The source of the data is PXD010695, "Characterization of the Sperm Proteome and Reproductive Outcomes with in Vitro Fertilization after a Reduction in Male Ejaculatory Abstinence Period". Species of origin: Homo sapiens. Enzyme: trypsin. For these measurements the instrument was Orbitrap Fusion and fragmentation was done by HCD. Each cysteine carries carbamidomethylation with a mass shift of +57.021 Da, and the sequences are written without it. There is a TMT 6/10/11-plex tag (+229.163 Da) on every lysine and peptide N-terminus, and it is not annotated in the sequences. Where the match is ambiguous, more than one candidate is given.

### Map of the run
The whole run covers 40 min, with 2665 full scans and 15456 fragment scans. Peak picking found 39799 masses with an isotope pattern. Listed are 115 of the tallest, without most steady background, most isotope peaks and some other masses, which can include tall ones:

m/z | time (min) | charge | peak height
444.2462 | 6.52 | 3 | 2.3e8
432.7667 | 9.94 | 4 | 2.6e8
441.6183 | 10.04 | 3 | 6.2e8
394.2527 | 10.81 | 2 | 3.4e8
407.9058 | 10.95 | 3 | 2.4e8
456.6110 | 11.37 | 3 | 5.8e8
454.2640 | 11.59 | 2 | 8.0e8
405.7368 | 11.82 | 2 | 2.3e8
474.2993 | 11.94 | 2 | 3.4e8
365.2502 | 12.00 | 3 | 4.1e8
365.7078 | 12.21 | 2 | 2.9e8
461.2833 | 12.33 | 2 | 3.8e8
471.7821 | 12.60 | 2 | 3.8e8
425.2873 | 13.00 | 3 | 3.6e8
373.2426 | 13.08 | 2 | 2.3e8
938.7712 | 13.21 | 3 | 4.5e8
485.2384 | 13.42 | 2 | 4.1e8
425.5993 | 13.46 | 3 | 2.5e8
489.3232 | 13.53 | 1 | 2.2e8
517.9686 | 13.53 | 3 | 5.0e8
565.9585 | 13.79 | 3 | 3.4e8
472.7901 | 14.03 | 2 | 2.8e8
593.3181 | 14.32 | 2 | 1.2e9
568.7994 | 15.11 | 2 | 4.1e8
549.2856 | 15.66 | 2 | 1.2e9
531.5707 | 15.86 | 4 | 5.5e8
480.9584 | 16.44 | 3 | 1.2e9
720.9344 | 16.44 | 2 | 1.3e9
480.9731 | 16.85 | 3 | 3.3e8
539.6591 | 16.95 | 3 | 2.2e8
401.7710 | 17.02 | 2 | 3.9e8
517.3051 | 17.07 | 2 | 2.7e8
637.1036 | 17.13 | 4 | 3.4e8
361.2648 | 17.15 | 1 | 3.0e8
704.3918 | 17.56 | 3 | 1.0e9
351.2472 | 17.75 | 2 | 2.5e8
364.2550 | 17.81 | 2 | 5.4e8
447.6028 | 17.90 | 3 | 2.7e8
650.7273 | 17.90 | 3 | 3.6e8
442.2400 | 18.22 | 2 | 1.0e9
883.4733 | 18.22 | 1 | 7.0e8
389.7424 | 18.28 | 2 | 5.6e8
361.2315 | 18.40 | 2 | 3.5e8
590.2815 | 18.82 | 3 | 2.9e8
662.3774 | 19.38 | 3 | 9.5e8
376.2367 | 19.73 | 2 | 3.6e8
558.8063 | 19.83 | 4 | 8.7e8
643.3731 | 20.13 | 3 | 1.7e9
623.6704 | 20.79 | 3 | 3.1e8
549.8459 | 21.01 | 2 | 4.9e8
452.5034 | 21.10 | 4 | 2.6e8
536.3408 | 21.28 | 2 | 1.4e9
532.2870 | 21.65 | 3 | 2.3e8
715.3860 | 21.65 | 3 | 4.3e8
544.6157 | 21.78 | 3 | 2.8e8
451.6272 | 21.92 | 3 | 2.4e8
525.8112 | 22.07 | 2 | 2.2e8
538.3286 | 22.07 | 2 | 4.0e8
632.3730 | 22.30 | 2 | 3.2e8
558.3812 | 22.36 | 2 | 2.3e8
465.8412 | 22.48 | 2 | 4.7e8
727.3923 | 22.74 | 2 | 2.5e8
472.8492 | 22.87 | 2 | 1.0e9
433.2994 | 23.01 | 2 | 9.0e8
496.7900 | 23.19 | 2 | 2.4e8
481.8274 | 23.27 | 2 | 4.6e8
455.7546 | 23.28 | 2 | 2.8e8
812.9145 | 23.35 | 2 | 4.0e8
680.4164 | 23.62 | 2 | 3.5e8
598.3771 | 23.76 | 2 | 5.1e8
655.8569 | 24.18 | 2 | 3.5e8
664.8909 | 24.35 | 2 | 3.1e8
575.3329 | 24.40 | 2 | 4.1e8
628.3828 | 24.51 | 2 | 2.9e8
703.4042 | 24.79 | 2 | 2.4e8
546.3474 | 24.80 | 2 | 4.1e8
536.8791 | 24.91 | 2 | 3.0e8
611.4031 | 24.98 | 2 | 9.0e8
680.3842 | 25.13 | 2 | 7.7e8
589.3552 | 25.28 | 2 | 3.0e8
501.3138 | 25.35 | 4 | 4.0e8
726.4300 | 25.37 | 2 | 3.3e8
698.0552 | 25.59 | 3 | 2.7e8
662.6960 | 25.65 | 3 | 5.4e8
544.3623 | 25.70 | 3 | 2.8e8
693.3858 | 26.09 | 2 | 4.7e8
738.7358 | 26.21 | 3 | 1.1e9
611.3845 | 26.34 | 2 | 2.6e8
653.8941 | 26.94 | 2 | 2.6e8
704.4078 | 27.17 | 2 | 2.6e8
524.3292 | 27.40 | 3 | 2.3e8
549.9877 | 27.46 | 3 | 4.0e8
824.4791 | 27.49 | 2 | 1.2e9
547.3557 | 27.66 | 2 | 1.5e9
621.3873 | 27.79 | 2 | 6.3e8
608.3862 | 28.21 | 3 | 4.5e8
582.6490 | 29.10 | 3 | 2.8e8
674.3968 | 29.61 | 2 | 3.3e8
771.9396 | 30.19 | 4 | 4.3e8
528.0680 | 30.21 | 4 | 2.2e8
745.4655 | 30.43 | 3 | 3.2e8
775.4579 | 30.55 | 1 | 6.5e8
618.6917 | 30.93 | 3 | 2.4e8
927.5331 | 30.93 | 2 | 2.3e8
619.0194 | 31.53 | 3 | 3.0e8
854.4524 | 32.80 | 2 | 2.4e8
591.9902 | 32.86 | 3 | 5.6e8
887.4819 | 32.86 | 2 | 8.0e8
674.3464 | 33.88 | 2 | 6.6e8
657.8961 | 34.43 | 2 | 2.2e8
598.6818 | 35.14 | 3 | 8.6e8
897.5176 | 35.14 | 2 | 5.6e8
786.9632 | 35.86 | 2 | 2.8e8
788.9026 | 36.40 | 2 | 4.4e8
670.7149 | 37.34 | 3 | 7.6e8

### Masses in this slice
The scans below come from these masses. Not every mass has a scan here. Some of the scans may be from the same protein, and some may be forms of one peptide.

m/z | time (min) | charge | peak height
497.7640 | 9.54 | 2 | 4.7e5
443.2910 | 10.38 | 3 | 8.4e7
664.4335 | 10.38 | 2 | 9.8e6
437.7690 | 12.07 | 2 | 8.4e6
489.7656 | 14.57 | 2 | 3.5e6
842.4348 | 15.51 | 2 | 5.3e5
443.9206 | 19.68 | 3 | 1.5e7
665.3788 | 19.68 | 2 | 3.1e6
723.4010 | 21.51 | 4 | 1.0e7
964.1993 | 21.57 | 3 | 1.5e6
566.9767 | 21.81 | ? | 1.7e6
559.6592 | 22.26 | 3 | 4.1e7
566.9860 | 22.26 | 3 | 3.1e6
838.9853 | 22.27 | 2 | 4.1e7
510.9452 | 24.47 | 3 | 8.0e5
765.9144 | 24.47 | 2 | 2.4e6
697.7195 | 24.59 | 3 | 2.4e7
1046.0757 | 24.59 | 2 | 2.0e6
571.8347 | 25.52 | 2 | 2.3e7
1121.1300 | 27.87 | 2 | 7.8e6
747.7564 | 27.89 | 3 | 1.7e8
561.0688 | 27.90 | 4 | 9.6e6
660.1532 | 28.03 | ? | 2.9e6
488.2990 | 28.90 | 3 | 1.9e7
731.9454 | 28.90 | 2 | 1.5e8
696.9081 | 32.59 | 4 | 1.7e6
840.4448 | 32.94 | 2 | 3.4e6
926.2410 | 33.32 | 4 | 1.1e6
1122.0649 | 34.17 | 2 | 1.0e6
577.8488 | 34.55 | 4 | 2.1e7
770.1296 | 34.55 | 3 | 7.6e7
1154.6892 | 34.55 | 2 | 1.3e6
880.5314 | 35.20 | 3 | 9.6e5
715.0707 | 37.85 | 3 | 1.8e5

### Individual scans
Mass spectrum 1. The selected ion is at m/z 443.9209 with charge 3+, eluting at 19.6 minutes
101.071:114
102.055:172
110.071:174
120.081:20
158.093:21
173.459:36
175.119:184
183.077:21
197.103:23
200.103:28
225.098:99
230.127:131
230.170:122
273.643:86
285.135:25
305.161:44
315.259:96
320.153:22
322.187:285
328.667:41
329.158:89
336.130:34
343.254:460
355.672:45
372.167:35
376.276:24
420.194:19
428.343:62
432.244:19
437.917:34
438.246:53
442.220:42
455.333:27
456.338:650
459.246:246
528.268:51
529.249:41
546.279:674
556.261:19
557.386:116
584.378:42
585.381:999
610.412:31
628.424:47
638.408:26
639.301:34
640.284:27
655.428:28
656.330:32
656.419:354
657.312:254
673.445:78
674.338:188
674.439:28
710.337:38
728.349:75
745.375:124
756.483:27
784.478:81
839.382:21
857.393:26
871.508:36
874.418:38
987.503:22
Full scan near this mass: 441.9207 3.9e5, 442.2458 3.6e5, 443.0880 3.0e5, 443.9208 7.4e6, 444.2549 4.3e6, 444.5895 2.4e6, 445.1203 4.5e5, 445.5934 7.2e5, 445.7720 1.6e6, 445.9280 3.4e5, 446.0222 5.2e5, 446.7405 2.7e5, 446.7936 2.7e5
Call: LLEAQSHFR - 99%
From: Spectrin alpha chain, non-erythrocytic 1 (SPTAN1, Q13813)
Ions assigned:
m/z 101.071: imm Q
m/z 102.055: imm E
m/z 110.071: imm H
m/z 120.081: imm F
m/z 158.093: y1-NH3+
m/z 175.119: y1+
m/z 197.103: SH-CO internal
m/z 200.103: AQ internal
m/z 225.098: SH internal
m/z 230.127: y3++
m/z 230.170: intact tag
m/z 273.643: y4++
m/z 285.135: HF internal
m/z 305.161: y2-NH3+
m/z 315.259: a1+
m/z 322.187: y2+
m/z 328.667: y5-H2O++
m/z 329.158: y5-NH3++
m/z 343.254: b1+
m/z 372.167: SHF internal
m/z 428.343: a2+
m/z 437.917: prec-H2O+++
m/z 438.246: prec-NH3+++
m/z 442.220: y3-NH3+
m/z 456.338: b2+
m/z 459.246: y3+
m/z 528.268: y4-H2O+
m/z 529.249: y4-NH3+
m/z 546.279: y4+
m/z 557.386: a3+
m/z 585.381: b3+
m/z 628.424: a4+
m/z 638.408: b4-H2O+
m/z 656.330: y5-H2O+
m/z 656.419: b4+
m/z 657.312: y5-NH3+
m/z 674.338: y5+
m/z 728.349: y6-NH3+
m/z 745.375: y6+
m/z 756.483: a5+
m/z 784.478: b5+
m/z 857.393: y7-NH3+
m/z 871.508: b6+
m/z 874.418: y7+
m/z 987.503: y8+

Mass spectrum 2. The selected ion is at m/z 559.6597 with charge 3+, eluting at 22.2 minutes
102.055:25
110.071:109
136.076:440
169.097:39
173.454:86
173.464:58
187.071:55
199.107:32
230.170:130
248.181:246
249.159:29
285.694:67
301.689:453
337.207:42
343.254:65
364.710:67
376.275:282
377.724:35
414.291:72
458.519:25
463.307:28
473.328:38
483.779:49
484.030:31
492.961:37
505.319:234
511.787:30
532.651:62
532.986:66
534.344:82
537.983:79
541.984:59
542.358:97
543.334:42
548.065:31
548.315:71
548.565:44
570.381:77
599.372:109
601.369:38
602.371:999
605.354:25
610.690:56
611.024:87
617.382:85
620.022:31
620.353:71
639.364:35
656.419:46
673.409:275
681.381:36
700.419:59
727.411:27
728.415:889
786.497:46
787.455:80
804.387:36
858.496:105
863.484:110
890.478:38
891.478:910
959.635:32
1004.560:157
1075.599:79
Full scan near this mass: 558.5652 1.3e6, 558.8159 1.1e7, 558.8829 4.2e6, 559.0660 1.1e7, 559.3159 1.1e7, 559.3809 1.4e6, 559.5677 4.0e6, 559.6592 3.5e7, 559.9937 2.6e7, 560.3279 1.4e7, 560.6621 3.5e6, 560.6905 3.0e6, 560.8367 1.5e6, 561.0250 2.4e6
Call: LAQGEYIAPEK - 99%
From: Long-chain-fatty-acid--CoA ligase 1 (ACSL1, P33121) (or a close relative)
Ions assigned:
m/z 102.055: imm E
m/z 136.076: imm Y
m/z 169.097: AP internal
m/z 187.071: GE internal
m/z 230.170: intact tag
m/z 301.689: y3++
m/z 337.207: y4++
m/z 343.254: b1+
m/z 376.275: y1+
m/z 414.291: b2+
m/z 505.319: y2+
m/z 599.372: b4+
m/z 602.371: y3+
m/z 673.409: y4+
m/z 700.419: a5+
m/z 728.415: b5+
m/z 786.497: y5+
m/z 863.484: a6+
m/z 891.478: b6+
m/z 1004.560: b7+
m/z 1075.599: b8+

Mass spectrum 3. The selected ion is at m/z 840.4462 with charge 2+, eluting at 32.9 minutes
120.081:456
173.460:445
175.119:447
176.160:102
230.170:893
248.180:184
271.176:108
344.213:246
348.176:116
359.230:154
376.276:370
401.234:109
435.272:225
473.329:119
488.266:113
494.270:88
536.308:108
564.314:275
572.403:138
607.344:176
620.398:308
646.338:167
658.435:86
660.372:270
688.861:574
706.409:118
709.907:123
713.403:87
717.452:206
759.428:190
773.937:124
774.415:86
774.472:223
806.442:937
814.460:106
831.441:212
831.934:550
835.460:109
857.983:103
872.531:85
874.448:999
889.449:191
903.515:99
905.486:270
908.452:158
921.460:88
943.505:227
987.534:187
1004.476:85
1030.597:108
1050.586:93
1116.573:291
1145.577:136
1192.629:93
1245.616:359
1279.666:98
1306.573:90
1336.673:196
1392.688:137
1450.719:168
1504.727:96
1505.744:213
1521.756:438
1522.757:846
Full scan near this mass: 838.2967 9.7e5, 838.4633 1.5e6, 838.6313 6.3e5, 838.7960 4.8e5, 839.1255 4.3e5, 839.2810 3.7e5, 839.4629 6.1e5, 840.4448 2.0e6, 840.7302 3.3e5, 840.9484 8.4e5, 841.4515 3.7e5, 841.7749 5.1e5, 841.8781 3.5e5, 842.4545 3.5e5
Call: NGSGTLDLEEFLR - 99%
From: Calcyphosin (CAPS, Q13938)
Ions assigned:
m/z 120.081: imm F
m/z 175.119: y1+
m/z 230.170: intact tag
m/z 271.176: y2-NH3+
m/z 344.213: b1+
m/z 401.234: b2+
m/z 435.272: y3+
m/z 488.266: b3+
m/z 564.314: y4+
m/z 646.338: b5+
m/z 759.428: b6+
m/z 806.442: y6+
m/z 831.441: prec-H2O++
m/z 831.934: prec-NH3++
m/z 874.448: b7+
m/z 921.460: y7+
m/z 987.534: b8+
m/z 1116.573: b9+
m/z 1192.629: y10+
m/z 1245.616: b10+
m/z 1279.666: y11+
m/z 1336.673: y12+
m/z 1392.688: b11+

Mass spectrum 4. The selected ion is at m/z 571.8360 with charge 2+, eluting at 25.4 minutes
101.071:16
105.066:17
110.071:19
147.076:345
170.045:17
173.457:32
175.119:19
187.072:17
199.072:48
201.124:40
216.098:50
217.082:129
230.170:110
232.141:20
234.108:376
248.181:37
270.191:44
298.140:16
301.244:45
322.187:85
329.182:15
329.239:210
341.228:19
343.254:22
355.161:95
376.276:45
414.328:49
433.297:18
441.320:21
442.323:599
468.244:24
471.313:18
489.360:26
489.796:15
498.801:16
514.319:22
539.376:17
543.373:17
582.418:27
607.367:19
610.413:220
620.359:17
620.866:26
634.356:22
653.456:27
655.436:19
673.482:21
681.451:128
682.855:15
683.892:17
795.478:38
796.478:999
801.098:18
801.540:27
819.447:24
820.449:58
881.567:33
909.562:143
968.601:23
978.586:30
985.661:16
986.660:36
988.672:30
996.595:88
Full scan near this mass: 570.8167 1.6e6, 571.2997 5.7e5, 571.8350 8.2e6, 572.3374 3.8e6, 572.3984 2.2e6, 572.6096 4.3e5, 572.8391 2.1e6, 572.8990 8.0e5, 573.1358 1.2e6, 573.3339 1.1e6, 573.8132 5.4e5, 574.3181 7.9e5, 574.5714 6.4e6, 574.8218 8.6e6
Call: VIPAADLSQ - 99%
From: Glycogen phosphorylase, brain form (PYGB, P11216)
Ions assigned:
m/z 101.071: imm Q
m/z 147.076: y1+
m/z 187.072: AD internal
m/z 201.124: LS internal
m/z 216.098: y2-H2O+
m/z 217.082: y2-NH3+
m/z 230.170: intact tag
m/z 234.108: y2+
m/z 301.244: a1+
m/z 329.182: y3-H2O+
m/z 329.239: b1+
m/z 355.161: PAAD internal
m/z 414.328: a2+
m/z 442.323: b2+
m/z 468.244: PAADL internal
m/z 539.376: b3+
m/z 582.418: a4+
m/z 610.413: b4+
m/z 653.456: a5+
m/z 681.451: b5+
m/z 796.478: b6+
m/z 881.567: a7+
m/z 909.562: b7+
m/z 968.601: a8+
m/z 978.586: b8-H2O+
m/z 996.595: b8+

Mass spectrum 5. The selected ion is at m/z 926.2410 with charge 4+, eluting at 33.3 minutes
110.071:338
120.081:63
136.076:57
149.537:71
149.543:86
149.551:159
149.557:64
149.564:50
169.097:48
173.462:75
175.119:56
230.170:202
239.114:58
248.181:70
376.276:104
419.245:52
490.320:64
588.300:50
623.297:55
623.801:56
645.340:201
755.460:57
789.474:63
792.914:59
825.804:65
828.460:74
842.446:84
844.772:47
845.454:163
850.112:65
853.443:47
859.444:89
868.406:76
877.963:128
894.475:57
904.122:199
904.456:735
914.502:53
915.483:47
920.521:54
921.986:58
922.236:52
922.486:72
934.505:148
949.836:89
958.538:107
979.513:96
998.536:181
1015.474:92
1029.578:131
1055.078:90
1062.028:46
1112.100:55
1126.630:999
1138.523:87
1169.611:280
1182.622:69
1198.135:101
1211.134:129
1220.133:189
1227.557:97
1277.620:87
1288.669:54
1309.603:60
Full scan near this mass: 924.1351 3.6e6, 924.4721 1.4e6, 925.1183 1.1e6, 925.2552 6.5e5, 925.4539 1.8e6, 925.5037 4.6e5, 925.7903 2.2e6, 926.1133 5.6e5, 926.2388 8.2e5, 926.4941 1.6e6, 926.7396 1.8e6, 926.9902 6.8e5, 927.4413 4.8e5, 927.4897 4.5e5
Call: TCFETFPDKVAIQLNDTHPALSIPELMR - 99%
From: Glycogen phosphorylase, brain form (PYGB, P11216)
Ions assigned:
m/z 110.071: imm H
m/z 120.081: imm F
m/z 169.097: PA internal
m/z 175.119: y1+
m/z 230.170: intact tag
m/z 239.114: TH internal
m/z 419.245: y3+
m/z 645.340: y5+
m/z 792.914: b9++
m/z 825.804: y20+++
m/z 842.446: b10++
m/z 845.454: y7+
m/z 859.444: b18+++
m/z 868.406: b5+
m/z 877.963: b11++
m/z 915.483: b20+++
m/z 921.986: prec-NH3++++
m/z 922.236: prec-NH3++++ isotope
m/z 922.486: prec-NH3++++ 2nd isotope
m/z 934.505: b12++
m/z 958.538: y8+
m/z 998.536: b13++
m/z 1015.474: b6+
m/z 1029.578: y9+
m/z 1055.078: b14++
m/z 1112.100: b15++
m/z 1126.630: y10+
m/z 1169.611: b16++
m/z 1211.134: b17-H2O++
m/z 1220.133: b17++
m/z 1227.557: b8+
m/z 1288.669: b18++

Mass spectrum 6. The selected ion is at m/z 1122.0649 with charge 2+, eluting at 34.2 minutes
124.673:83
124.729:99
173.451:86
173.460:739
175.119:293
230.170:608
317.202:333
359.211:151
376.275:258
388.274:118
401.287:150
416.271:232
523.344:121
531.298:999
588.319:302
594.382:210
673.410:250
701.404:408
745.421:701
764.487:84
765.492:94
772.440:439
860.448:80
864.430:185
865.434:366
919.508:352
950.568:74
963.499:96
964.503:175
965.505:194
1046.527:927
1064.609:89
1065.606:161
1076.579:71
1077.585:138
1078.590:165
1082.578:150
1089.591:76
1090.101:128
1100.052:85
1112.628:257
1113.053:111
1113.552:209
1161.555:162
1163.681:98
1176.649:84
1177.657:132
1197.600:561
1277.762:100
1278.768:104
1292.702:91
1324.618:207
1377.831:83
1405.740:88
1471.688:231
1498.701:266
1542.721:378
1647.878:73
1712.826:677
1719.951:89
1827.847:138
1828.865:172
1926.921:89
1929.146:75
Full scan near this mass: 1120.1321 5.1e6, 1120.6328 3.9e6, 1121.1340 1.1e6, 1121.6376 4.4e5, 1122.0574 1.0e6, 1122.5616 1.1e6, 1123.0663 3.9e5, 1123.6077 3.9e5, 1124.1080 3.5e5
Call: SVN(deam)GLAFYDWDNTELIR - 99%
From: Coatomer subunit beta' (COPB2, P35606)
Ions assigned:
m/z 175.119: y1+
m/z 230.170: intact tag
m/z 317.202: b1+
m/z 388.274: a2+
m/z 401.287: y3+
m/z 416.271: b2+
m/z 531.298: b3+
m/z 588.319: b4+
m/z 673.410: a5+
m/z 701.404: b5+
m/z 745.421: y6+
m/z 772.440: b6+
m/z 860.448: y7+
m/z 919.508: b7+
m/z 1046.527: y8+
m/z 1082.578: b8+
m/z 1113.053: prec-H2O++
m/z 1113.552: prec-NH3++
m/z 1161.555: y9+
m/z 1197.600: b9+
m/z 1324.618: y10+
m/z 1471.688: y11+
m/z 1498.701: b11+
m/z 1542.721: y12+
m/z 1712.826: y14+
m/z 1827.847: y15+
m/z 1828.865: y15+ isotope
m/z 1926.921: y16+

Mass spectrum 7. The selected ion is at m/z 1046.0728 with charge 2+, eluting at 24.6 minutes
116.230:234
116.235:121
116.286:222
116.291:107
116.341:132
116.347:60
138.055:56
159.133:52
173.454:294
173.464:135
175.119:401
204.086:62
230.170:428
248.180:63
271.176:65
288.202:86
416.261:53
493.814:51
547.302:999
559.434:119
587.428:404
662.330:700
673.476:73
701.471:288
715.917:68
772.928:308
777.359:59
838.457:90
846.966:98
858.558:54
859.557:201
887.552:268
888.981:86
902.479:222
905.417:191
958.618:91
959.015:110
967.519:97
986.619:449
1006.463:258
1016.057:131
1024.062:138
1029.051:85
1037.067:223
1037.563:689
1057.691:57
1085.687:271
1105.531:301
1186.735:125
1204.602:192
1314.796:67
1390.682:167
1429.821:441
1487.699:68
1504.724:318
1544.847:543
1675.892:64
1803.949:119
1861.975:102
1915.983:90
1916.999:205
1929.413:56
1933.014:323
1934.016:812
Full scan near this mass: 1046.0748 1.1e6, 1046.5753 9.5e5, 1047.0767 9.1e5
Call: KNWVVTGADDMQIR - 99%
From: Coatomer subunit beta' (COPB2, P35606)
Ions assigned:
m/z 175.119: y1+
m/z 230.170: intact tag
m/z 271.176: y2-NH3+
m/z 288.202: y2+
m/z 416.261: y3+
m/z 547.302: y4+
m/z 559.434: a1+
m/z 587.428: b1+
m/z 662.330: y5+
m/z 673.476: a2+
m/z 701.471: b2+
m/z 772.928: b10++
m/z 777.359: y6+
m/z 859.557: a3+
m/z 887.552: b3+
m/z 902.479: b12++
m/z 905.417: y8+
m/z 959.015: b13++
m/z 986.619: b4+
m/z 1006.463: y9+
m/z 1037.067: prec-H2O++
m/z 1037.563: prec-NH3++
m/z 1057.691: a5+
m/z 1085.687: b5+
m/z 1105.531: y10+
m/z 1186.735: b6+
m/z 1204.602: y11+
m/z 1314.796: b8+
m/z 1390.682: y12+
m/z 1429.821: b9+
m/z 1487.699: y13-NH3+
m/z 1504.724: y13+
m/z 1544.847: b10+
m/z 1675.892: b11+
m/z 1803.949: b12+

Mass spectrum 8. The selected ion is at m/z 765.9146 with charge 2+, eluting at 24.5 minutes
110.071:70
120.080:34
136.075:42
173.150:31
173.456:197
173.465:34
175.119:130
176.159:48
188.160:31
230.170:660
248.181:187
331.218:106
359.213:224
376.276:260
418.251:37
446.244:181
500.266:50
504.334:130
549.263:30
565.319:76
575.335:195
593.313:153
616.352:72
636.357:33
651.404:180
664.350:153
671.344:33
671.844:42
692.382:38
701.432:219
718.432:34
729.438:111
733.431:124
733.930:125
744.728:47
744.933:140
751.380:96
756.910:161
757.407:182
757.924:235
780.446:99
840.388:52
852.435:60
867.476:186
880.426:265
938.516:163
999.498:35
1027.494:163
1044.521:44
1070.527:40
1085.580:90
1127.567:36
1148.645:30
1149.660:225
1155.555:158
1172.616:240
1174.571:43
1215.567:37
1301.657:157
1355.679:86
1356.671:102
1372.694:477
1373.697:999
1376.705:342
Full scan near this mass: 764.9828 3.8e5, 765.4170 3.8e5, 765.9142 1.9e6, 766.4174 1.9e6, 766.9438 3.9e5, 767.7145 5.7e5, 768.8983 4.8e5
Call: ESFASEFQK - 99%
From: E3 ubiquitin-protein ligase DTX3L (DTX3L, Q8TDB6)
Ions assigned:
m/z 120.080: imm F
m/z 230.170: intact tag
m/z 331.218: a1+
m/z 359.213: b1+
m/z 376.276: y1+
m/z 418.251: a2+
m/z 446.244: b2+
m/z 504.334: y2+
m/z 565.319: a3+
m/z 593.313: b3+
m/z 636.357: a4+
m/z 651.404: y3+
m/z 664.350: b4+
m/z 751.380: b5+
m/z 756.910: prec-H2O++
m/z 757.407: prec-NH3++
m/z 780.446: y4+
m/z 852.435: a6+
m/z 867.476: y5+
m/z 880.426: b6+
m/z 938.516: y6+
m/z 999.498: a7+
m/z 1027.494: b7+
m/z 1085.580: y7+
m/z 1155.555: b8+
m/z 1172.616: y8+

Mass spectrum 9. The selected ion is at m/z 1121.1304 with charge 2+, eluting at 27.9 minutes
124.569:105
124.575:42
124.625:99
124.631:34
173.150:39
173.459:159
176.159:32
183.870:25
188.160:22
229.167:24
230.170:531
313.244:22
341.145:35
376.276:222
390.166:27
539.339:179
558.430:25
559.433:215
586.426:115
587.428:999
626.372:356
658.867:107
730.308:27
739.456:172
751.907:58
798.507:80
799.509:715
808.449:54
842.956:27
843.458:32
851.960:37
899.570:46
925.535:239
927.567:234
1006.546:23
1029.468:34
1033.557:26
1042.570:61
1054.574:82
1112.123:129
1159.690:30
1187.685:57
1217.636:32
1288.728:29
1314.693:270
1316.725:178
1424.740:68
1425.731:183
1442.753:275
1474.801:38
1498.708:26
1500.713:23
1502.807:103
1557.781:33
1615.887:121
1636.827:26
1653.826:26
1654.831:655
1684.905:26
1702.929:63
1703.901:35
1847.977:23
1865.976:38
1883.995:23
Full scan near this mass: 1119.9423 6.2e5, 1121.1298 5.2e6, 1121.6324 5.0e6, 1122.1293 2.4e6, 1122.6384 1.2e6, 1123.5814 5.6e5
Call: KPDQPYEWLSYK - 99%
From: Long-chain-fatty-acid--CoA ligase 1 (ACSL1, P33121)
Ions assigned:
m/z 230.170: intact tag
m/z 341.145: PDQ internal
m/z 376.276: y1+
m/z 390.166: PYE internal
m/z 539.339: y2+
m/z 559.433: a1+
m/z 587.428: b1+
m/z 626.372: y3+
m/z 658.867: b7++
m/z 730.308: PDQPYE internal
m/z 739.456: y4+
m/z 751.907: b8++
m/z 799.509: b3+
m/z 808.449: b9++
m/z 842.956: b10-H2O++
m/z 843.458: b10-NH3++
m/z 851.960: b10++
m/z 899.570: a4+
m/z 925.535: y5+
m/z 927.567: b4+
m/z 1054.574: y6+
m/z 1112.123: prec-H2O++
m/z 1159.690: a6+
m/z 1187.685: b6+
m/z 1217.636: y7+
m/z 1288.728: a7+
m/z 1314.693: y8+
m/z 1316.725: b7+
m/z 1424.740: y9-H2O+
m/z 1425.731: y9-NH3+
m/z 1442.753: y9+
m/z 1474.801: a8+
m/z 1502.807: b8+
m/z 1557.781: y10+
m/z 1615.887: b9+
m/z 1636.827: y11-H2O+
m/z 1654.831: y11+
m/z 1684.905: b10-H2O+
m/z 1702.929: b10+
m/z 1847.977: b11-H2O+
m/z 1865.976: b11+

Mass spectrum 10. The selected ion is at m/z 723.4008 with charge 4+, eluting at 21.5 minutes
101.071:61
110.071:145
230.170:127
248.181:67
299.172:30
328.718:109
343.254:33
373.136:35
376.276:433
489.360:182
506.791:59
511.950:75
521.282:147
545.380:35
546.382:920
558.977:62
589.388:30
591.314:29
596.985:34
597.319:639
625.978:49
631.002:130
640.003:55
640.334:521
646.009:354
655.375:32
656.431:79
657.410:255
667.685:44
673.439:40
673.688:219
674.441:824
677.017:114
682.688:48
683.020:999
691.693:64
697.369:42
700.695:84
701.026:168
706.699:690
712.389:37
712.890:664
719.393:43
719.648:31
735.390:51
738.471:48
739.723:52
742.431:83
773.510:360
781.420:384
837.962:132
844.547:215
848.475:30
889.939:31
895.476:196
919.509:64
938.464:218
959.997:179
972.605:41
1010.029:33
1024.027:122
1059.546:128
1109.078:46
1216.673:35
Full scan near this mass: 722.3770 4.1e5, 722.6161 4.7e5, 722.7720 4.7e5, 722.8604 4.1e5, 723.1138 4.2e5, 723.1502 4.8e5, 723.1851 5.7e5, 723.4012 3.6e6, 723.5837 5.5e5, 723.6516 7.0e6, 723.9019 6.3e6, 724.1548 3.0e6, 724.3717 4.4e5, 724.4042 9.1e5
Call: LAAQENRPVTDHLDEQAVQGLK - 99%
From: Tubulin-specific chaperone D (TBCD, Q9BTW9)
Ions assigned:
m/z 101.071: imm Q
m/z 110.071: imm H
m/z 230.170: intact tag
m/z 299.172: QAV internal
m/z 343.254: b1+
m/z 373.136: DEQ internal
m/z 376.276: y1+
m/z 489.360: y2+
m/z 506.791: b7++
m/z 521.282: b12+++
m/z 546.382: y3+
m/z 558.977: b13+++
m/z 597.319: b14+++
m/z 640.334: b15+++
m/z 655.375: b10++
m/z 656.431: y4-H2O+
m/z 657.410: y4-NH3+
m/z 674.441: y4+
m/z 683.020: b16+++
m/z 706.699: b17+++
m/z 712.890: b11++
m/z 739.723: b18+++
m/z 742.431: b5+
m/z 773.510: y5+
m/z 781.420: b12++
m/z 837.962: b13++
m/z 844.547: y6+
m/z 895.476: b14++
m/z 959.997: b15++
m/z 972.605: y7+
m/z 1024.027: b16++
m/z 1059.546: b17++
m/z 1109.078: b18++
m/z 1216.673: y9+

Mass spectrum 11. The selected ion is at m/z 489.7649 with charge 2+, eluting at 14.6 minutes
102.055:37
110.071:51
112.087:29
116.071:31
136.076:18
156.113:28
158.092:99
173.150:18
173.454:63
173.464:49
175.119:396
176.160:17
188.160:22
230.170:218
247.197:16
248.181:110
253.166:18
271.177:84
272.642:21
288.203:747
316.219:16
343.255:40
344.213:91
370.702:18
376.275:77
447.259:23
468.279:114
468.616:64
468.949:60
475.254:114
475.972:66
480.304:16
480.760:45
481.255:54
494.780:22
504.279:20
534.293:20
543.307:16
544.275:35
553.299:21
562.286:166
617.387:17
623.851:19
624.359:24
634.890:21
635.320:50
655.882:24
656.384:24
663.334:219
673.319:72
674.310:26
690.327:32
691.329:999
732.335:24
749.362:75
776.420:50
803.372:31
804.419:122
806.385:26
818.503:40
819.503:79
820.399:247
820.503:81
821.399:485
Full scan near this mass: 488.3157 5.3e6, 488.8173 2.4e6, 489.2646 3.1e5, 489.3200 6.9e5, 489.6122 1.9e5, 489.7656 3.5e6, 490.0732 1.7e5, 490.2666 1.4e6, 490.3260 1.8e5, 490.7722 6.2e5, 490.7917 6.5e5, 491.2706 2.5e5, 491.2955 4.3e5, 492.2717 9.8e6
Call: GGMSELR - 70%
Ions assigned:
m/z 102.055: imm E
m/z 112.087: imm R-NH3
m/z 158.092: y1-NH3+
m/z 175.119: y1+
m/z 230.170: intact tag
m/z 271.177: y2-NH3+
m/z 288.203: y2+
m/z 316.219: a2+
m/z 344.213: b2+
m/z 447.259: a3+
m/z 475.254: b3+
m/z 480.760: prec-H2O++
m/z 481.255: prec-NH3++
m/z 504.279: y4+
m/z 534.293: a4+
m/z 544.275: b4-H2O+
m/z 562.286: b4+
m/z 635.320: y5+
m/z 663.334: a5+
m/z 673.319: b5-H2O+
m/z 691.329: b5+
m/z 776.420: a6+
m/z 804.419: b6+

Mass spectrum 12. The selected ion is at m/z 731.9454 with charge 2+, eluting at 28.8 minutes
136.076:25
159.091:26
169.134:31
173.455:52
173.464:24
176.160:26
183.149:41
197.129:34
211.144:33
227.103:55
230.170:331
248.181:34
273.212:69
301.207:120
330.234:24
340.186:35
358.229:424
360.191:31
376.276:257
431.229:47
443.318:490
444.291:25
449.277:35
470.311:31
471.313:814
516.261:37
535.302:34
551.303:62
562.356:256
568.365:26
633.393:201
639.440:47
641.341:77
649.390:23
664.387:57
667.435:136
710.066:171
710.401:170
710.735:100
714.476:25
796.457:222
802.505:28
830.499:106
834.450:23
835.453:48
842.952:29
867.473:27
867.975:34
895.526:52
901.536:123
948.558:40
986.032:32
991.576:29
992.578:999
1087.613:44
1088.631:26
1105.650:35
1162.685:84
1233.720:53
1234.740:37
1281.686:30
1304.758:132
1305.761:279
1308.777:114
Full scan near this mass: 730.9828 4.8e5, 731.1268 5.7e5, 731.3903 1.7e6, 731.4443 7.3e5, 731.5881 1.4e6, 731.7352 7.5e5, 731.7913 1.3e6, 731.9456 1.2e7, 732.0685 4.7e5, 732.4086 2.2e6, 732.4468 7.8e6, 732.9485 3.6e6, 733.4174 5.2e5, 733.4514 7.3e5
Call: AGIPVYAWK - 99%
From: Adenosylhomocysteinase (AHCY, P23526)
Ions assigned:
m/z 136.076: imm Y
m/z 159.091: imm W
m/z 169.134: PV-CO internal
m/z 183.149: IP-CO internal
m/z 197.129: PV internal
m/z 211.144: IP internal
m/z 230.170: intact tag
m/z 273.212: a1+
m/z 301.207: b1+
m/z 330.234: a2+
m/z 358.229: b2+
m/z 360.191: PVY internal
m/z 376.276: y1+
m/z 431.229: PVYA internal
m/z 443.318: a3+
m/z 471.313: b3+
m/z 562.356: y2+
m/z 568.365: b4+
m/z 633.393: y3+
m/z 639.440: a5+
m/z 667.435: b5+
m/z 796.457: y4+
m/z 802.505: a6+
m/z 830.499: b6+
m/z 895.526: y5+
m/z 901.536: b7+
m/z 992.578: y6+
m/z 1087.613: b8+
m/z 1088.631: y7-NH3+
m/z 1162.685: y8+

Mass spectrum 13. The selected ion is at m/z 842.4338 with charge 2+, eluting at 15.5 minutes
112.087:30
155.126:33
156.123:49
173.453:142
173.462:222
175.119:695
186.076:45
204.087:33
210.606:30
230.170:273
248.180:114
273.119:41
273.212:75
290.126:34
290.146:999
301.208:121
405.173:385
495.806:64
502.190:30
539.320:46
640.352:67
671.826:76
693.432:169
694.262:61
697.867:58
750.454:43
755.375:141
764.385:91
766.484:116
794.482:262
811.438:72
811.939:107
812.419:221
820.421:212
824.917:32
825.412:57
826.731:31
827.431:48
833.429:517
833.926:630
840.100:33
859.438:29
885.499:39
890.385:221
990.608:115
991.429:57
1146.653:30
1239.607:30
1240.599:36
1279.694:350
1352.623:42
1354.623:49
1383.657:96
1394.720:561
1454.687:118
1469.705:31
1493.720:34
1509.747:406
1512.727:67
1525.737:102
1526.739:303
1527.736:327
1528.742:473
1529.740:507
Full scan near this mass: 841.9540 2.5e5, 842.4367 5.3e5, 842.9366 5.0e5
Call: unassigned

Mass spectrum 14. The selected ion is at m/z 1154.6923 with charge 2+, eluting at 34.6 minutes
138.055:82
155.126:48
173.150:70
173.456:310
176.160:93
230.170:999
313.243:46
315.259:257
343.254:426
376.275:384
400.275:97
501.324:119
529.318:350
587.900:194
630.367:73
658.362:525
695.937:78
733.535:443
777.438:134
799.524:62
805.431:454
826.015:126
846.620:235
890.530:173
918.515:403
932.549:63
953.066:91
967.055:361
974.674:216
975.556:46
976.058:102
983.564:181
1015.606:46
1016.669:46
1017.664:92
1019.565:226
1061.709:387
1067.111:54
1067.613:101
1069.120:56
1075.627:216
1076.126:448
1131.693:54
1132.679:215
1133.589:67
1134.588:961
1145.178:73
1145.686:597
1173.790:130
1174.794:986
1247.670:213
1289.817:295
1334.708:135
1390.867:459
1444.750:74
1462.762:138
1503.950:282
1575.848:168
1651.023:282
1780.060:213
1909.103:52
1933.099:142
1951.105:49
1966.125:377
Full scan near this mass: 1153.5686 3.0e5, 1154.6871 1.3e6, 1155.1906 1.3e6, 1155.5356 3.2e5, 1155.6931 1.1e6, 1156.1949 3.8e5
Call: IGEEFLTDLSQLKK - 99%
From: Glycogen phosphorylase, brain form (PYGB, P11216)
Ions assigned:
m/z 230.170: intact tag
m/z 315.259: a1+
m/z 343.254: b1+
m/z 376.275: y1+
m/z 400.275: b2+
m/z 501.324: a3+
m/z 529.318: b3+
m/z 630.367: a4+
m/z 658.362: b4+
m/z 695.937: y8++
m/z 733.535: y2+
m/z 777.438: a5+
m/z 805.431: b5+
m/z 826.015: y10++
m/z 846.620: y3+
m/z 890.530: y11++
m/z 918.515: b6+
m/z 967.055: b13++
m/z 974.674: y4+
m/z 983.564: y13++
m/z 1019.565: b7+
m/z 1061.709: y5+
m/z 1134.588: b8+
m/z 1145.686: prec-H2O++
m/z 1174.794: y6+
m/z 1247.670: b9+
m/z 1289.817: y7+
m/z 1334.708: b10+
m/z 1390.867: y8+
m/z 1444.750: b11-H2O+
m/z 1462.762: b11+
m/z 1503.950: y9+
m/z 1575.848: b12+
m/z 1651.023: y10+
m/z 1780.060: y11+
m/z 1909.103: y12+
m/z 1933.099: b13+
m/z 1966.125: y13+

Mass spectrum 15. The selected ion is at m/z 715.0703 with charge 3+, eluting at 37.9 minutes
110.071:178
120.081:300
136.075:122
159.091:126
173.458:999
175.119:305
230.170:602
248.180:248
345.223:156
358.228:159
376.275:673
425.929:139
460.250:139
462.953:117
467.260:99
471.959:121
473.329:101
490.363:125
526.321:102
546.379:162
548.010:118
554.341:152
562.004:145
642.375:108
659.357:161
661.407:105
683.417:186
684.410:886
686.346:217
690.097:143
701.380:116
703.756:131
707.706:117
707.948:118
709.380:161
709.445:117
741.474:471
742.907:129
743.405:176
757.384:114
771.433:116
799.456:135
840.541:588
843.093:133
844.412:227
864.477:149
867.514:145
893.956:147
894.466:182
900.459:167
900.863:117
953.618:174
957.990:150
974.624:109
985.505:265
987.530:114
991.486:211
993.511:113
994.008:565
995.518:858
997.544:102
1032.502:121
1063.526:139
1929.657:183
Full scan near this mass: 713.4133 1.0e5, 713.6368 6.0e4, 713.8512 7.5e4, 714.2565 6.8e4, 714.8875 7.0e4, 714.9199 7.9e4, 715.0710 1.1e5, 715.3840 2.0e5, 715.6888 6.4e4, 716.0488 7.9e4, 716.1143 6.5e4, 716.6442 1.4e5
Call: VVLAEVIQAFSAPEN(deam)AVR - 99%
From: Protein C10 (C12orf57, Q99622)
Ions assigned:
m/z 120.081: imm F
m/z 175.119: y1+
m/z 230.170: intact tag
m/z 345.223: y3+
m/z 460.250: y4+
m/z 686.346: y6+
m/z 741.474: b5+
m/z 757.384: y7+
m/z 840.541: b6+
m/z 844.412: y8+
m/z 953.618: b7+
m/z 991.486: y9+

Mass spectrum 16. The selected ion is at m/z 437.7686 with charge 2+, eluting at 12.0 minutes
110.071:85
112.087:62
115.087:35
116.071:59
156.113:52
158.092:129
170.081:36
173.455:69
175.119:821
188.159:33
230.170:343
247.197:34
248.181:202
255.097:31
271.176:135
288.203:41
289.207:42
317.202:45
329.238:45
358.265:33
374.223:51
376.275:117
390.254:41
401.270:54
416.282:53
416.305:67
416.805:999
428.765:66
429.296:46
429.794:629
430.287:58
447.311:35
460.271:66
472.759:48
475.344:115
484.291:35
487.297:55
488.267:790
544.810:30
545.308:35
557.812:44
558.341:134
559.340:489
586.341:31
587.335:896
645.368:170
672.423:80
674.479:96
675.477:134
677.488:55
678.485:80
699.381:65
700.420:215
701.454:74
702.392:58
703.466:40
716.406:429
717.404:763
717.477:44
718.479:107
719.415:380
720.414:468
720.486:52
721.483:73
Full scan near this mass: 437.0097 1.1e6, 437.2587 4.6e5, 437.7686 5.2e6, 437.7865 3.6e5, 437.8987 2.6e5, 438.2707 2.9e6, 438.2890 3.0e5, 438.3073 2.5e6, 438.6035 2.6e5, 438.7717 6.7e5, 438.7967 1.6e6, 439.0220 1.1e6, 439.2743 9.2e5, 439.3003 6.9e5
Call: SGGGVIR - 95%
From: Serine/arginine-rich splicing factor 1 (SRSF1, Q07955) (or a close relative)
Ions assigned:
m/z 112.087: imm R-NH3
m/z 158.092: y1-NH3+
m/z 175.119: y1+
m/z 230.170: intact tag
m/z 271.176: y2-NH3+
m/z 288.203: y2+
m/z 289.207: a1+
m/z 317.202: b1+
m/z 374.223: b2+
m/z 428.765: prec-H2O++
m/z 460.271: a4+
m/z 484.291: y5-NH3+
m/z 488.267: b4+
m/z 558.341: y6+
m/z 559.340: a5+
m/z 587.335: b5+
m/z 672.423: a6+
m/z 700.420: b6+

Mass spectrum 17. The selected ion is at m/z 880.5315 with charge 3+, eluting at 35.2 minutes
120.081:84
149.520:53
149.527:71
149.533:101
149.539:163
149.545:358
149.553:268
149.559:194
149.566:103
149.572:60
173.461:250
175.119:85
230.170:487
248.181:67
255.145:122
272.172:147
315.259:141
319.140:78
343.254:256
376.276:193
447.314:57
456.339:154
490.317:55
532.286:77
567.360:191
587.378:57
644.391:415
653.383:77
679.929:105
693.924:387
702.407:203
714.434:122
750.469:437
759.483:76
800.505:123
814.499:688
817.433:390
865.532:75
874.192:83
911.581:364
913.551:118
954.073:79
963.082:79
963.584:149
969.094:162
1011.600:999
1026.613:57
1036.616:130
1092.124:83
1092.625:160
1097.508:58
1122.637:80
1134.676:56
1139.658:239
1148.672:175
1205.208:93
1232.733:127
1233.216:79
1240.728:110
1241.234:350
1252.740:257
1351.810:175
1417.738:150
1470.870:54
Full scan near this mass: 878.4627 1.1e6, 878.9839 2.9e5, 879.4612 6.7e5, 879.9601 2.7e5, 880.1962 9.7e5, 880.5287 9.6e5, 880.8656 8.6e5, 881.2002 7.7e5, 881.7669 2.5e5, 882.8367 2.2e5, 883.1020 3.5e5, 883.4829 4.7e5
Call: LLMDDLKVLQPTVFPVVPR as its M+1 isotope - 99%
From: Long-chain-fatty-acid--CoA ligase 1 (ACSL1, P33121)
Ions assigned:
m/z 120.081: imm F
m/z 175.119: y1+
m/z 230.170: intact tag
m/z 255.145: y2-NH3+
m/z 272.172: y2+
m/z 315.259: a1+
m/z 343.254: b1+
m/z 456.339: b2+
m/z 567.360: y5+
m/z 587.378: b3+
m/z 644.391: b7++
m/z 693.924: b8++
m/z 702.407: b4+
m/z 714.434: y6+
m/z 750.469: b9++
m/z 814.499: b10++
m/z 817.433: b5+
m/z 874.192: prec-H2O+++
m/z 911.581: y14++
m/z 913.551: b12++
m/z 954.073: b13-H2O++
m/z 963.082: b13++
m/z 963.584: b13++ isotope
m/z 969.094: y15++
m/z 1011.600: y9+
m/z 1026.613: y16++
m/z 1036.616: b14++
m/z 1092.124: y17++
m/z 1092.625: y17++ isotope
m/z 1122.637: y10-NH3+
m/z 1134.676: b16++
m/z 1139.658: y10+
m/z 1148.672: y18++
m/z 1232.733: b18++
m/z 1252.740: y11+
m/z 1351.810: y12+

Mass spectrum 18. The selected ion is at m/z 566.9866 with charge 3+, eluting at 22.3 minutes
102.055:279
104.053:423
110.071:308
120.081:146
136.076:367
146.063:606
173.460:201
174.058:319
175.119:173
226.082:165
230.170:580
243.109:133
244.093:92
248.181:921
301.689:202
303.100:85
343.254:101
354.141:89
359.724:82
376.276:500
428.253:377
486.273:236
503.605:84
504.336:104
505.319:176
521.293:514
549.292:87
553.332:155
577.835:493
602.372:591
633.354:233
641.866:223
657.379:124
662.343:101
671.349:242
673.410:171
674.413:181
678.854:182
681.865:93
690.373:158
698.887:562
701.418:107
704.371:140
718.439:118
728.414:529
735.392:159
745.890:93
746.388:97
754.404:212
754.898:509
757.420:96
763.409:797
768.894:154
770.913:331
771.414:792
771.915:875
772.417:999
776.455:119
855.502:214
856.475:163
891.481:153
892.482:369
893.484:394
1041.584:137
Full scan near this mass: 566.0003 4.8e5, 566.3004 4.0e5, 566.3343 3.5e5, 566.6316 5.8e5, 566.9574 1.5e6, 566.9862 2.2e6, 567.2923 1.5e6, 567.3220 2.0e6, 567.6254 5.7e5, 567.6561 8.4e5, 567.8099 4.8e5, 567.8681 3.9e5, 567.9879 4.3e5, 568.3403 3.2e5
Call: no reliable match

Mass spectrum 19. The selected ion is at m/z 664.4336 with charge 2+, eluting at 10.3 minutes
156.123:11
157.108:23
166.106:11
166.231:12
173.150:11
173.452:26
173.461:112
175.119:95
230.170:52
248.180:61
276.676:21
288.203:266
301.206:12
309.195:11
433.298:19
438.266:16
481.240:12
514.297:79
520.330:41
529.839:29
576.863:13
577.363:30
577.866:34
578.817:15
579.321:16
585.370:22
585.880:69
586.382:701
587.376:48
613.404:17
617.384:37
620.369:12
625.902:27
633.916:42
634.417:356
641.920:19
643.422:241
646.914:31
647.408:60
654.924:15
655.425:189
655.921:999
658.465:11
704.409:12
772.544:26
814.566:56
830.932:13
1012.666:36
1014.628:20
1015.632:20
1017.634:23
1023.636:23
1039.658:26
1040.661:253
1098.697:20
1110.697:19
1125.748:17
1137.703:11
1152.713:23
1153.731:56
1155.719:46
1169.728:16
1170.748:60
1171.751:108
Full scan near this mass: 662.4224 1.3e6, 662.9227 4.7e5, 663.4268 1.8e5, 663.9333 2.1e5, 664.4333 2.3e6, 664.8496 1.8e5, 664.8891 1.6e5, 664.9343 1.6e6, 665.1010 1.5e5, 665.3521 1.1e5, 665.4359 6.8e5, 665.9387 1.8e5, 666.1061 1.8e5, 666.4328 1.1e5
Call: AKRPELR - 90%
From: Long-chain-fatty-acid--CoA ligase 1 (ACSL1, P33121) (or a close relative)
Ions assigned:
m/z 157.108: y1-H2O+
m/z 175.119: y1+
m/z 230.170: intact tag
m/z 288.203: y2+
m/z 301.206: b1+
m/z 514.297: y4+
m/z 655.425: prec-H2O++
m/z 655.921: prec-NH3++
m/z 658.465: b2+
m/z 814.566: b3+
m/z 1012.666: a5+
m/z 1023.636: b5-NH3+
m/z 1040.661: b5+

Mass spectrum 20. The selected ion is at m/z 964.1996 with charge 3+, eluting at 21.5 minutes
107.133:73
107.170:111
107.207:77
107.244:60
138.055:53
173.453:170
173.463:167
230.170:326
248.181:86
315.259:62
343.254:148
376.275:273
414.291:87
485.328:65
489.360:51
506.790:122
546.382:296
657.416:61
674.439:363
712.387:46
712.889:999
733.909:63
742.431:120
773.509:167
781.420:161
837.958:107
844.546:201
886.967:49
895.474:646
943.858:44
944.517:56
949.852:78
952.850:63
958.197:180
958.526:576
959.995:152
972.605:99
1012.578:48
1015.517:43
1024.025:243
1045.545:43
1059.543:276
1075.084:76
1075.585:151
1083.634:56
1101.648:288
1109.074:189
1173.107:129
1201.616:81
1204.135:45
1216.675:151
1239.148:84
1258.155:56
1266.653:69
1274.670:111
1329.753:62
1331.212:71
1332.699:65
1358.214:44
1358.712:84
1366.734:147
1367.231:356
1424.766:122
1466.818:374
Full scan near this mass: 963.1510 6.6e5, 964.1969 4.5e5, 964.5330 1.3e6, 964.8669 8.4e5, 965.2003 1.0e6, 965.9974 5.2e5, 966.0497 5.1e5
The same neutral mass as scan 10, in a different charge state and at about the same time. Shared peaks include scan 10's y1+, y2+, y3+, y4+, y5+, y6+, y7+ and y9+.
Call: LAAQENRPVTDHLDEQAVQGLK - 99%
From: Tubulin-specific chaperone D (TBCD, Q9BTW9)
Ions assigned:
m/z 230.170: intact tag
m/z 315.259: a1+
m/z 343.254: b1+
m/z 376.275: y1+
m/z 414.291: b2+
m/z 485.328: b3+
m/z 489.360: y2+
m/z 506.790: b7++
m/z 546.382: y3+
m/z 657.416: y4-NH3+
m/z 674.439: y4+
m/z 712.889: b11++
m/z 733.909: y11++
m/z 742.431: b5+
m/z 773.509: y5+
m/z 781.420: b12++
m/z 837.958: b13++
m/z 844.546: y6+
m/z 886.967: b14-NH3++
m/z 895.474: b14++
m/z 958.197: prec-H2O+++
m/z 958.526: prec-NH3+++
m/z 959.995: b15++
m/z 972.605: y7+
m/z 1012.578: b7+
m/z 1015.517: b16-NH3++
m/z 1024.025: b16++
m/z 1059.543: b17++
m/z 1075.084: y17++
m/z 1075.585: y17++ isotope
m/z 1083.634: y8-H2O+
m/z 1101.648: y8+
m/z 1109.074: b18++
m/z 1173.107: b19++
m/z 1201.616: b20++
m/z 1216.675: y9+
m/z 1239.148: y20++
m/z 1258.155: b21++
m/z 1274.670: y21++
m/z 1329.753: y10+
m/z 1424.766: b11+
m/z 1466.818: y11+

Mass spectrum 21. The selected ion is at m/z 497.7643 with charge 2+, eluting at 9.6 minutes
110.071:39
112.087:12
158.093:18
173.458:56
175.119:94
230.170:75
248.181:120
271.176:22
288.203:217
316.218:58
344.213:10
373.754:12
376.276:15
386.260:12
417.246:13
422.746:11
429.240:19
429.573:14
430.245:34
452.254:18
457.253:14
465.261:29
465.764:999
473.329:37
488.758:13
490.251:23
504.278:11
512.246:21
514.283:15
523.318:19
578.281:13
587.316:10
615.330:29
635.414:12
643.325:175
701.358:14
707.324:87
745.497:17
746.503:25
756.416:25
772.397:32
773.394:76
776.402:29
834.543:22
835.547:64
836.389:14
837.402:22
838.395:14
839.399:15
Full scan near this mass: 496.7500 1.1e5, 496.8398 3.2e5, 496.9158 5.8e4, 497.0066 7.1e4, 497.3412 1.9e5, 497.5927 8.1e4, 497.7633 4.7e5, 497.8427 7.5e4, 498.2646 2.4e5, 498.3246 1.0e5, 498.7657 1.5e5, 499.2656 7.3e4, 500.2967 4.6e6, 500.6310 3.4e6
Call: GGM(ox)SELR - 50%; else GGM(ox)SLER - 25%
Ions assigned, assuming the first:
m/z 112.087: imm R-NH3
m/z 158.093: y1-NH3+
m/z 175.119: y1+
m/z 230.170: intact tag
m/z 271.176: y2-NH3+
m/z 288.203: y2+
m/z 316.218: a2+
m/z 344.213: b2+
m/z 417.246: y3+
m/z 465.764: prec-CH4SO++
m/z 488.758: prec-H2O++
m/z 504.278: y4+
m/z 514.283: b4-CH4SO+
m/z 578.281: b4+
m/z 587.316: y5-CH4SO+
m/z 643.325: b5-CH4SO+
m/z 707.324: b5+

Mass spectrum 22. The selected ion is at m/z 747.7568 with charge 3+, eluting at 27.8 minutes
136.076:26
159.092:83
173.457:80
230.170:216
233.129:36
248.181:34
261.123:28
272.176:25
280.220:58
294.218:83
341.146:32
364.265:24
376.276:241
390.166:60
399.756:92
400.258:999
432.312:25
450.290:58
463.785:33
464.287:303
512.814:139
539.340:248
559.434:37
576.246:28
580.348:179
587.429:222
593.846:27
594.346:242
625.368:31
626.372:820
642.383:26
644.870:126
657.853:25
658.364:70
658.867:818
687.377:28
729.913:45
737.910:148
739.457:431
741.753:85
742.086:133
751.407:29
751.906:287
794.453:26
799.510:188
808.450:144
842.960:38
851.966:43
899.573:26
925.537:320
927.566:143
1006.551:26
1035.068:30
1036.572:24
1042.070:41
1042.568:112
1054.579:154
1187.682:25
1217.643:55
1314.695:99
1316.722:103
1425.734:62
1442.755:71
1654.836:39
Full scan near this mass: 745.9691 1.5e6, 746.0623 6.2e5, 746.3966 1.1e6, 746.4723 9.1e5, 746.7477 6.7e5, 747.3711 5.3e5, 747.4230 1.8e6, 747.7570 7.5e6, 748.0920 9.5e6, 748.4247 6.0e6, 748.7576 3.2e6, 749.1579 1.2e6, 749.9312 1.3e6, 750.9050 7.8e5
The same neutral mass as scan 9, at another charge and at about the same time. The peaks in common include scan 9's y3+, y4+, y5+, y6+, y7+, y8+, y9+ and y11+.
Call: KPDQPYEWLSYK - 99%
From: Long-chain-fatty-acid--CoA ligase 1 (ACSL1, P33121)
Ions assigned:
m/z 136.076: imm Y
m/z 159.092: imm W
m/z 230.170: intact tag
m/z 233.129: PY-CO internal
m/z 261.123: PY internal
m/z 294.218: b1++
m/z 341.146: PDQ internal
m/z 376.276: y1+
m/z 390.166: PYE internal
m/z 400.258: b3++
m/z 464.287: b4++
m/z 512.814: b5++
m/z 539.340: y2+
m/z 559.434: a1+
m/z 576.246: PYEW internal
m/z 587.429: b1+
m/z 594.346: b6++
m/z 626.372: y3+
m/z 657.853: y8++
m/z 658.867: b7++
m/z 739.457: y4+
m/z 741.753: prec-H2O+++
m/z 742.086: prec-NH3+++
m/z 751.906: b8++
m/z 799.510: b3+
m/z 808.450: b9++
m/z 842.960: b10-H2O++
m/z 851.966: b10++
m/z 899.573: a4+
m/z 925.537: y5+
m/z 927.566: b4+
m/z 1036.572: y6-H2O+
m/z 1054.579: y6+
m/z 1187.682: b6+
m/z 1217.643: y7+
m/z 1314.695: y8+
m/z 1316.722: b7+
m/z 1425.734: y9-NH3+
m/z 1442.755: y9+
m/z 1654.836: y11+

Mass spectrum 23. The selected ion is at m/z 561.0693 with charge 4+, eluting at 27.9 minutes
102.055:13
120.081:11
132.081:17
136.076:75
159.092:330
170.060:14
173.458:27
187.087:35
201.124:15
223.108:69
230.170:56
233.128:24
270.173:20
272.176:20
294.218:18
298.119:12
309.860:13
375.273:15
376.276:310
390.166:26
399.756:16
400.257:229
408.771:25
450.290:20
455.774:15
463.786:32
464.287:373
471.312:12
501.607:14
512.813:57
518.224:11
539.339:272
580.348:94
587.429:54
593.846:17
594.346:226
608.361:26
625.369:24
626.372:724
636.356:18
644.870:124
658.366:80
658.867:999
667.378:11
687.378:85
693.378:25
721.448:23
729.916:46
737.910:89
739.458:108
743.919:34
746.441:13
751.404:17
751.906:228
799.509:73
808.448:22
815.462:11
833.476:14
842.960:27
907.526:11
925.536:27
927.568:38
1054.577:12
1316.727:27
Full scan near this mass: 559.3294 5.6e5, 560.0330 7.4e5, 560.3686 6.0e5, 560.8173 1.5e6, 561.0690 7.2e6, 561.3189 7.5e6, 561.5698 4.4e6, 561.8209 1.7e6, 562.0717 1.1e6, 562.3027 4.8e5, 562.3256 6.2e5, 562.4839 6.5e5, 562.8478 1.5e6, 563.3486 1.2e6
The same neutral mass as scan 22, in a different charge state and at about the same time. Recurring here: scan 22's b8++, b9++, y1+, y2+, y3+, y4+, y5+ and y6+.
Call: KPDQPYEWLSYK - 99%
From: Long-chain-fatty-acid--CoA ligase 1 (ACSL1, P33121)
Ions assigned:
m/z 102.055: imm E
m/z 136.076: imm Y
m/z 159.092: imm W
m/z 201.124: LS internal
m/z 230.170: intact tag
m/z 270.173: y2++
m/z 294.218: b1++
m/z 376.276: y1+
m/z 390.166: PYE internal
m/z 400.257: b3++
m/z 455.774: b4-NH3++
m/z 464.287: b4++
m/z 512.813: b5++
m/z 518.224: QPYE internal
m/z 539.339: y2+
m/z 587.429: b1+
m/z 594.346: b6++
m/z 608.361: y3-H2O+
m/z 626.372: y3+
m/z 658.867: b7++
m/z 721.448: y4-H2O+
m/z 739.458: y4+
m/z 751.906: b8++
m/z 799.509: b3+
m/z 808.448: b9++
m/z 842.960: b10-H2O++
m/z 907.526: y5-H2O+
m/z 925.536: y5+
m/z 927.568: b4+
m/z 1054.577: y6+
m/z 1316.727: b7+

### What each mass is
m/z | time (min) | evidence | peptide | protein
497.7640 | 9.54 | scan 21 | GGM(ox)SELR (only a guess) | -
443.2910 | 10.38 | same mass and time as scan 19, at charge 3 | AKRPELR | ACSL1 (or a close relative)
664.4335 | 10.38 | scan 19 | AKRPELR | ACSL1 (or a close relative)
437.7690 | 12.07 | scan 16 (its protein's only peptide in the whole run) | SGGGVIR | SRSF1 (or a close relative) (rests on one peptide)
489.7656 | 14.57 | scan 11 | GGMSELR (uncertain) | -
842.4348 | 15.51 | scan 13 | unlabelled | -
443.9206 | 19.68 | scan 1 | LLEAQSHFR | SPTAN1
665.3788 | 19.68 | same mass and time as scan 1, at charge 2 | LLEAQSHFR | SPTAN1
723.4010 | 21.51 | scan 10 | LAAQENRPVTDHLDEQAVQGLK | TBCD
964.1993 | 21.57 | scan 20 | LAAQENRPVTDHLDEQAVQGLK | TBCD
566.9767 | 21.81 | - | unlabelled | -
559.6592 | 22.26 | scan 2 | LAQGEYIAPEK | ACSL1 (or a close relative)
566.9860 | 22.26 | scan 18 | unlabelled | -
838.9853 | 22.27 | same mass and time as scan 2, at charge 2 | LAQGEYIAPEK | ACSL1 (or a close relative)
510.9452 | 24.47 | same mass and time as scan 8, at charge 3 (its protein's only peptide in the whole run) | ESFASEFQK | DTX3L (rests on one peptide)
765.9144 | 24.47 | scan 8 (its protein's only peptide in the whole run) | ESFASEFQK | DTX3L (rests on one peptide)
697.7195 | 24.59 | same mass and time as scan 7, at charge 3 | KNWVVTGADDMQIR | COPB2
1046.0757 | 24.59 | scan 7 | KNWVVTGADDMQIR | COPB2
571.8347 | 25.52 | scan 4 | VIPAADLSQ | PYGB
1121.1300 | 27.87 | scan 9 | KPDQPYEWLSYK | ACSL1
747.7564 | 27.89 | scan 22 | KPDQPYEWLSYK | ACSL1
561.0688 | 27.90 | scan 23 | KPDQPYEWLSYK | ACSL1
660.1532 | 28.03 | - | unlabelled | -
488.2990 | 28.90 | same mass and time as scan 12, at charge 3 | AGIPVYAWK | AHCY
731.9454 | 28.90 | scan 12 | AGIPVYAWK | AHCY
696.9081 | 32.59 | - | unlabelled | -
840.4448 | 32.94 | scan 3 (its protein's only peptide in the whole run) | NGSGTLDLEEFLR | CAPS (rests on one peptide)
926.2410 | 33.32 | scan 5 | TCFETFPDKVAIQLNDTHPALSIPELMR | PYGB
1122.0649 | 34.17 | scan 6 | SVN(deam)GLAFYDWDNTELIR | COPB2
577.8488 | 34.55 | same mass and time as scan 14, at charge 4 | IGEEFLTDLSQLKK | PYGB
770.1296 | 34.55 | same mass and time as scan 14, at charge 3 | IGEEFLTDLSQLKK | PYGB
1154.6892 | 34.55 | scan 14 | IGEEFLTDLSQLKK | PYGB
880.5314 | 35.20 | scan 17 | LLMDDLKVLQPTVFPVVPR as its M+1 isotope | ACSL1
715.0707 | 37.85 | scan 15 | VVLAEVIQAFSAPEN(deam)AVR | C12orf57

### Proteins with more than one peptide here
- Scans 2, 9, 17, 19, 22 and 23: 4 peptides of Long-chain-fatty-acid--CoA ligase 1 (ACSL1, P33121). These scans cover residues 113-124, 350-368, 562-572 and 676-682 of its 698 residues. 2 of the peptides could also come from a close relative.
- Scans 4, 5 and 14: 3 peptides of Glycogen phosphorylase, brain form (PYGB, P11216). These scans cover residues 325-352, 508-521 and 657-665 of its 843 residues.
- Scans 6 and 7: 2 peptides of Coatomer subunit beta' (COPB2, P35606). These scans cover residues 69-82 and 443-459 of its 906 residues.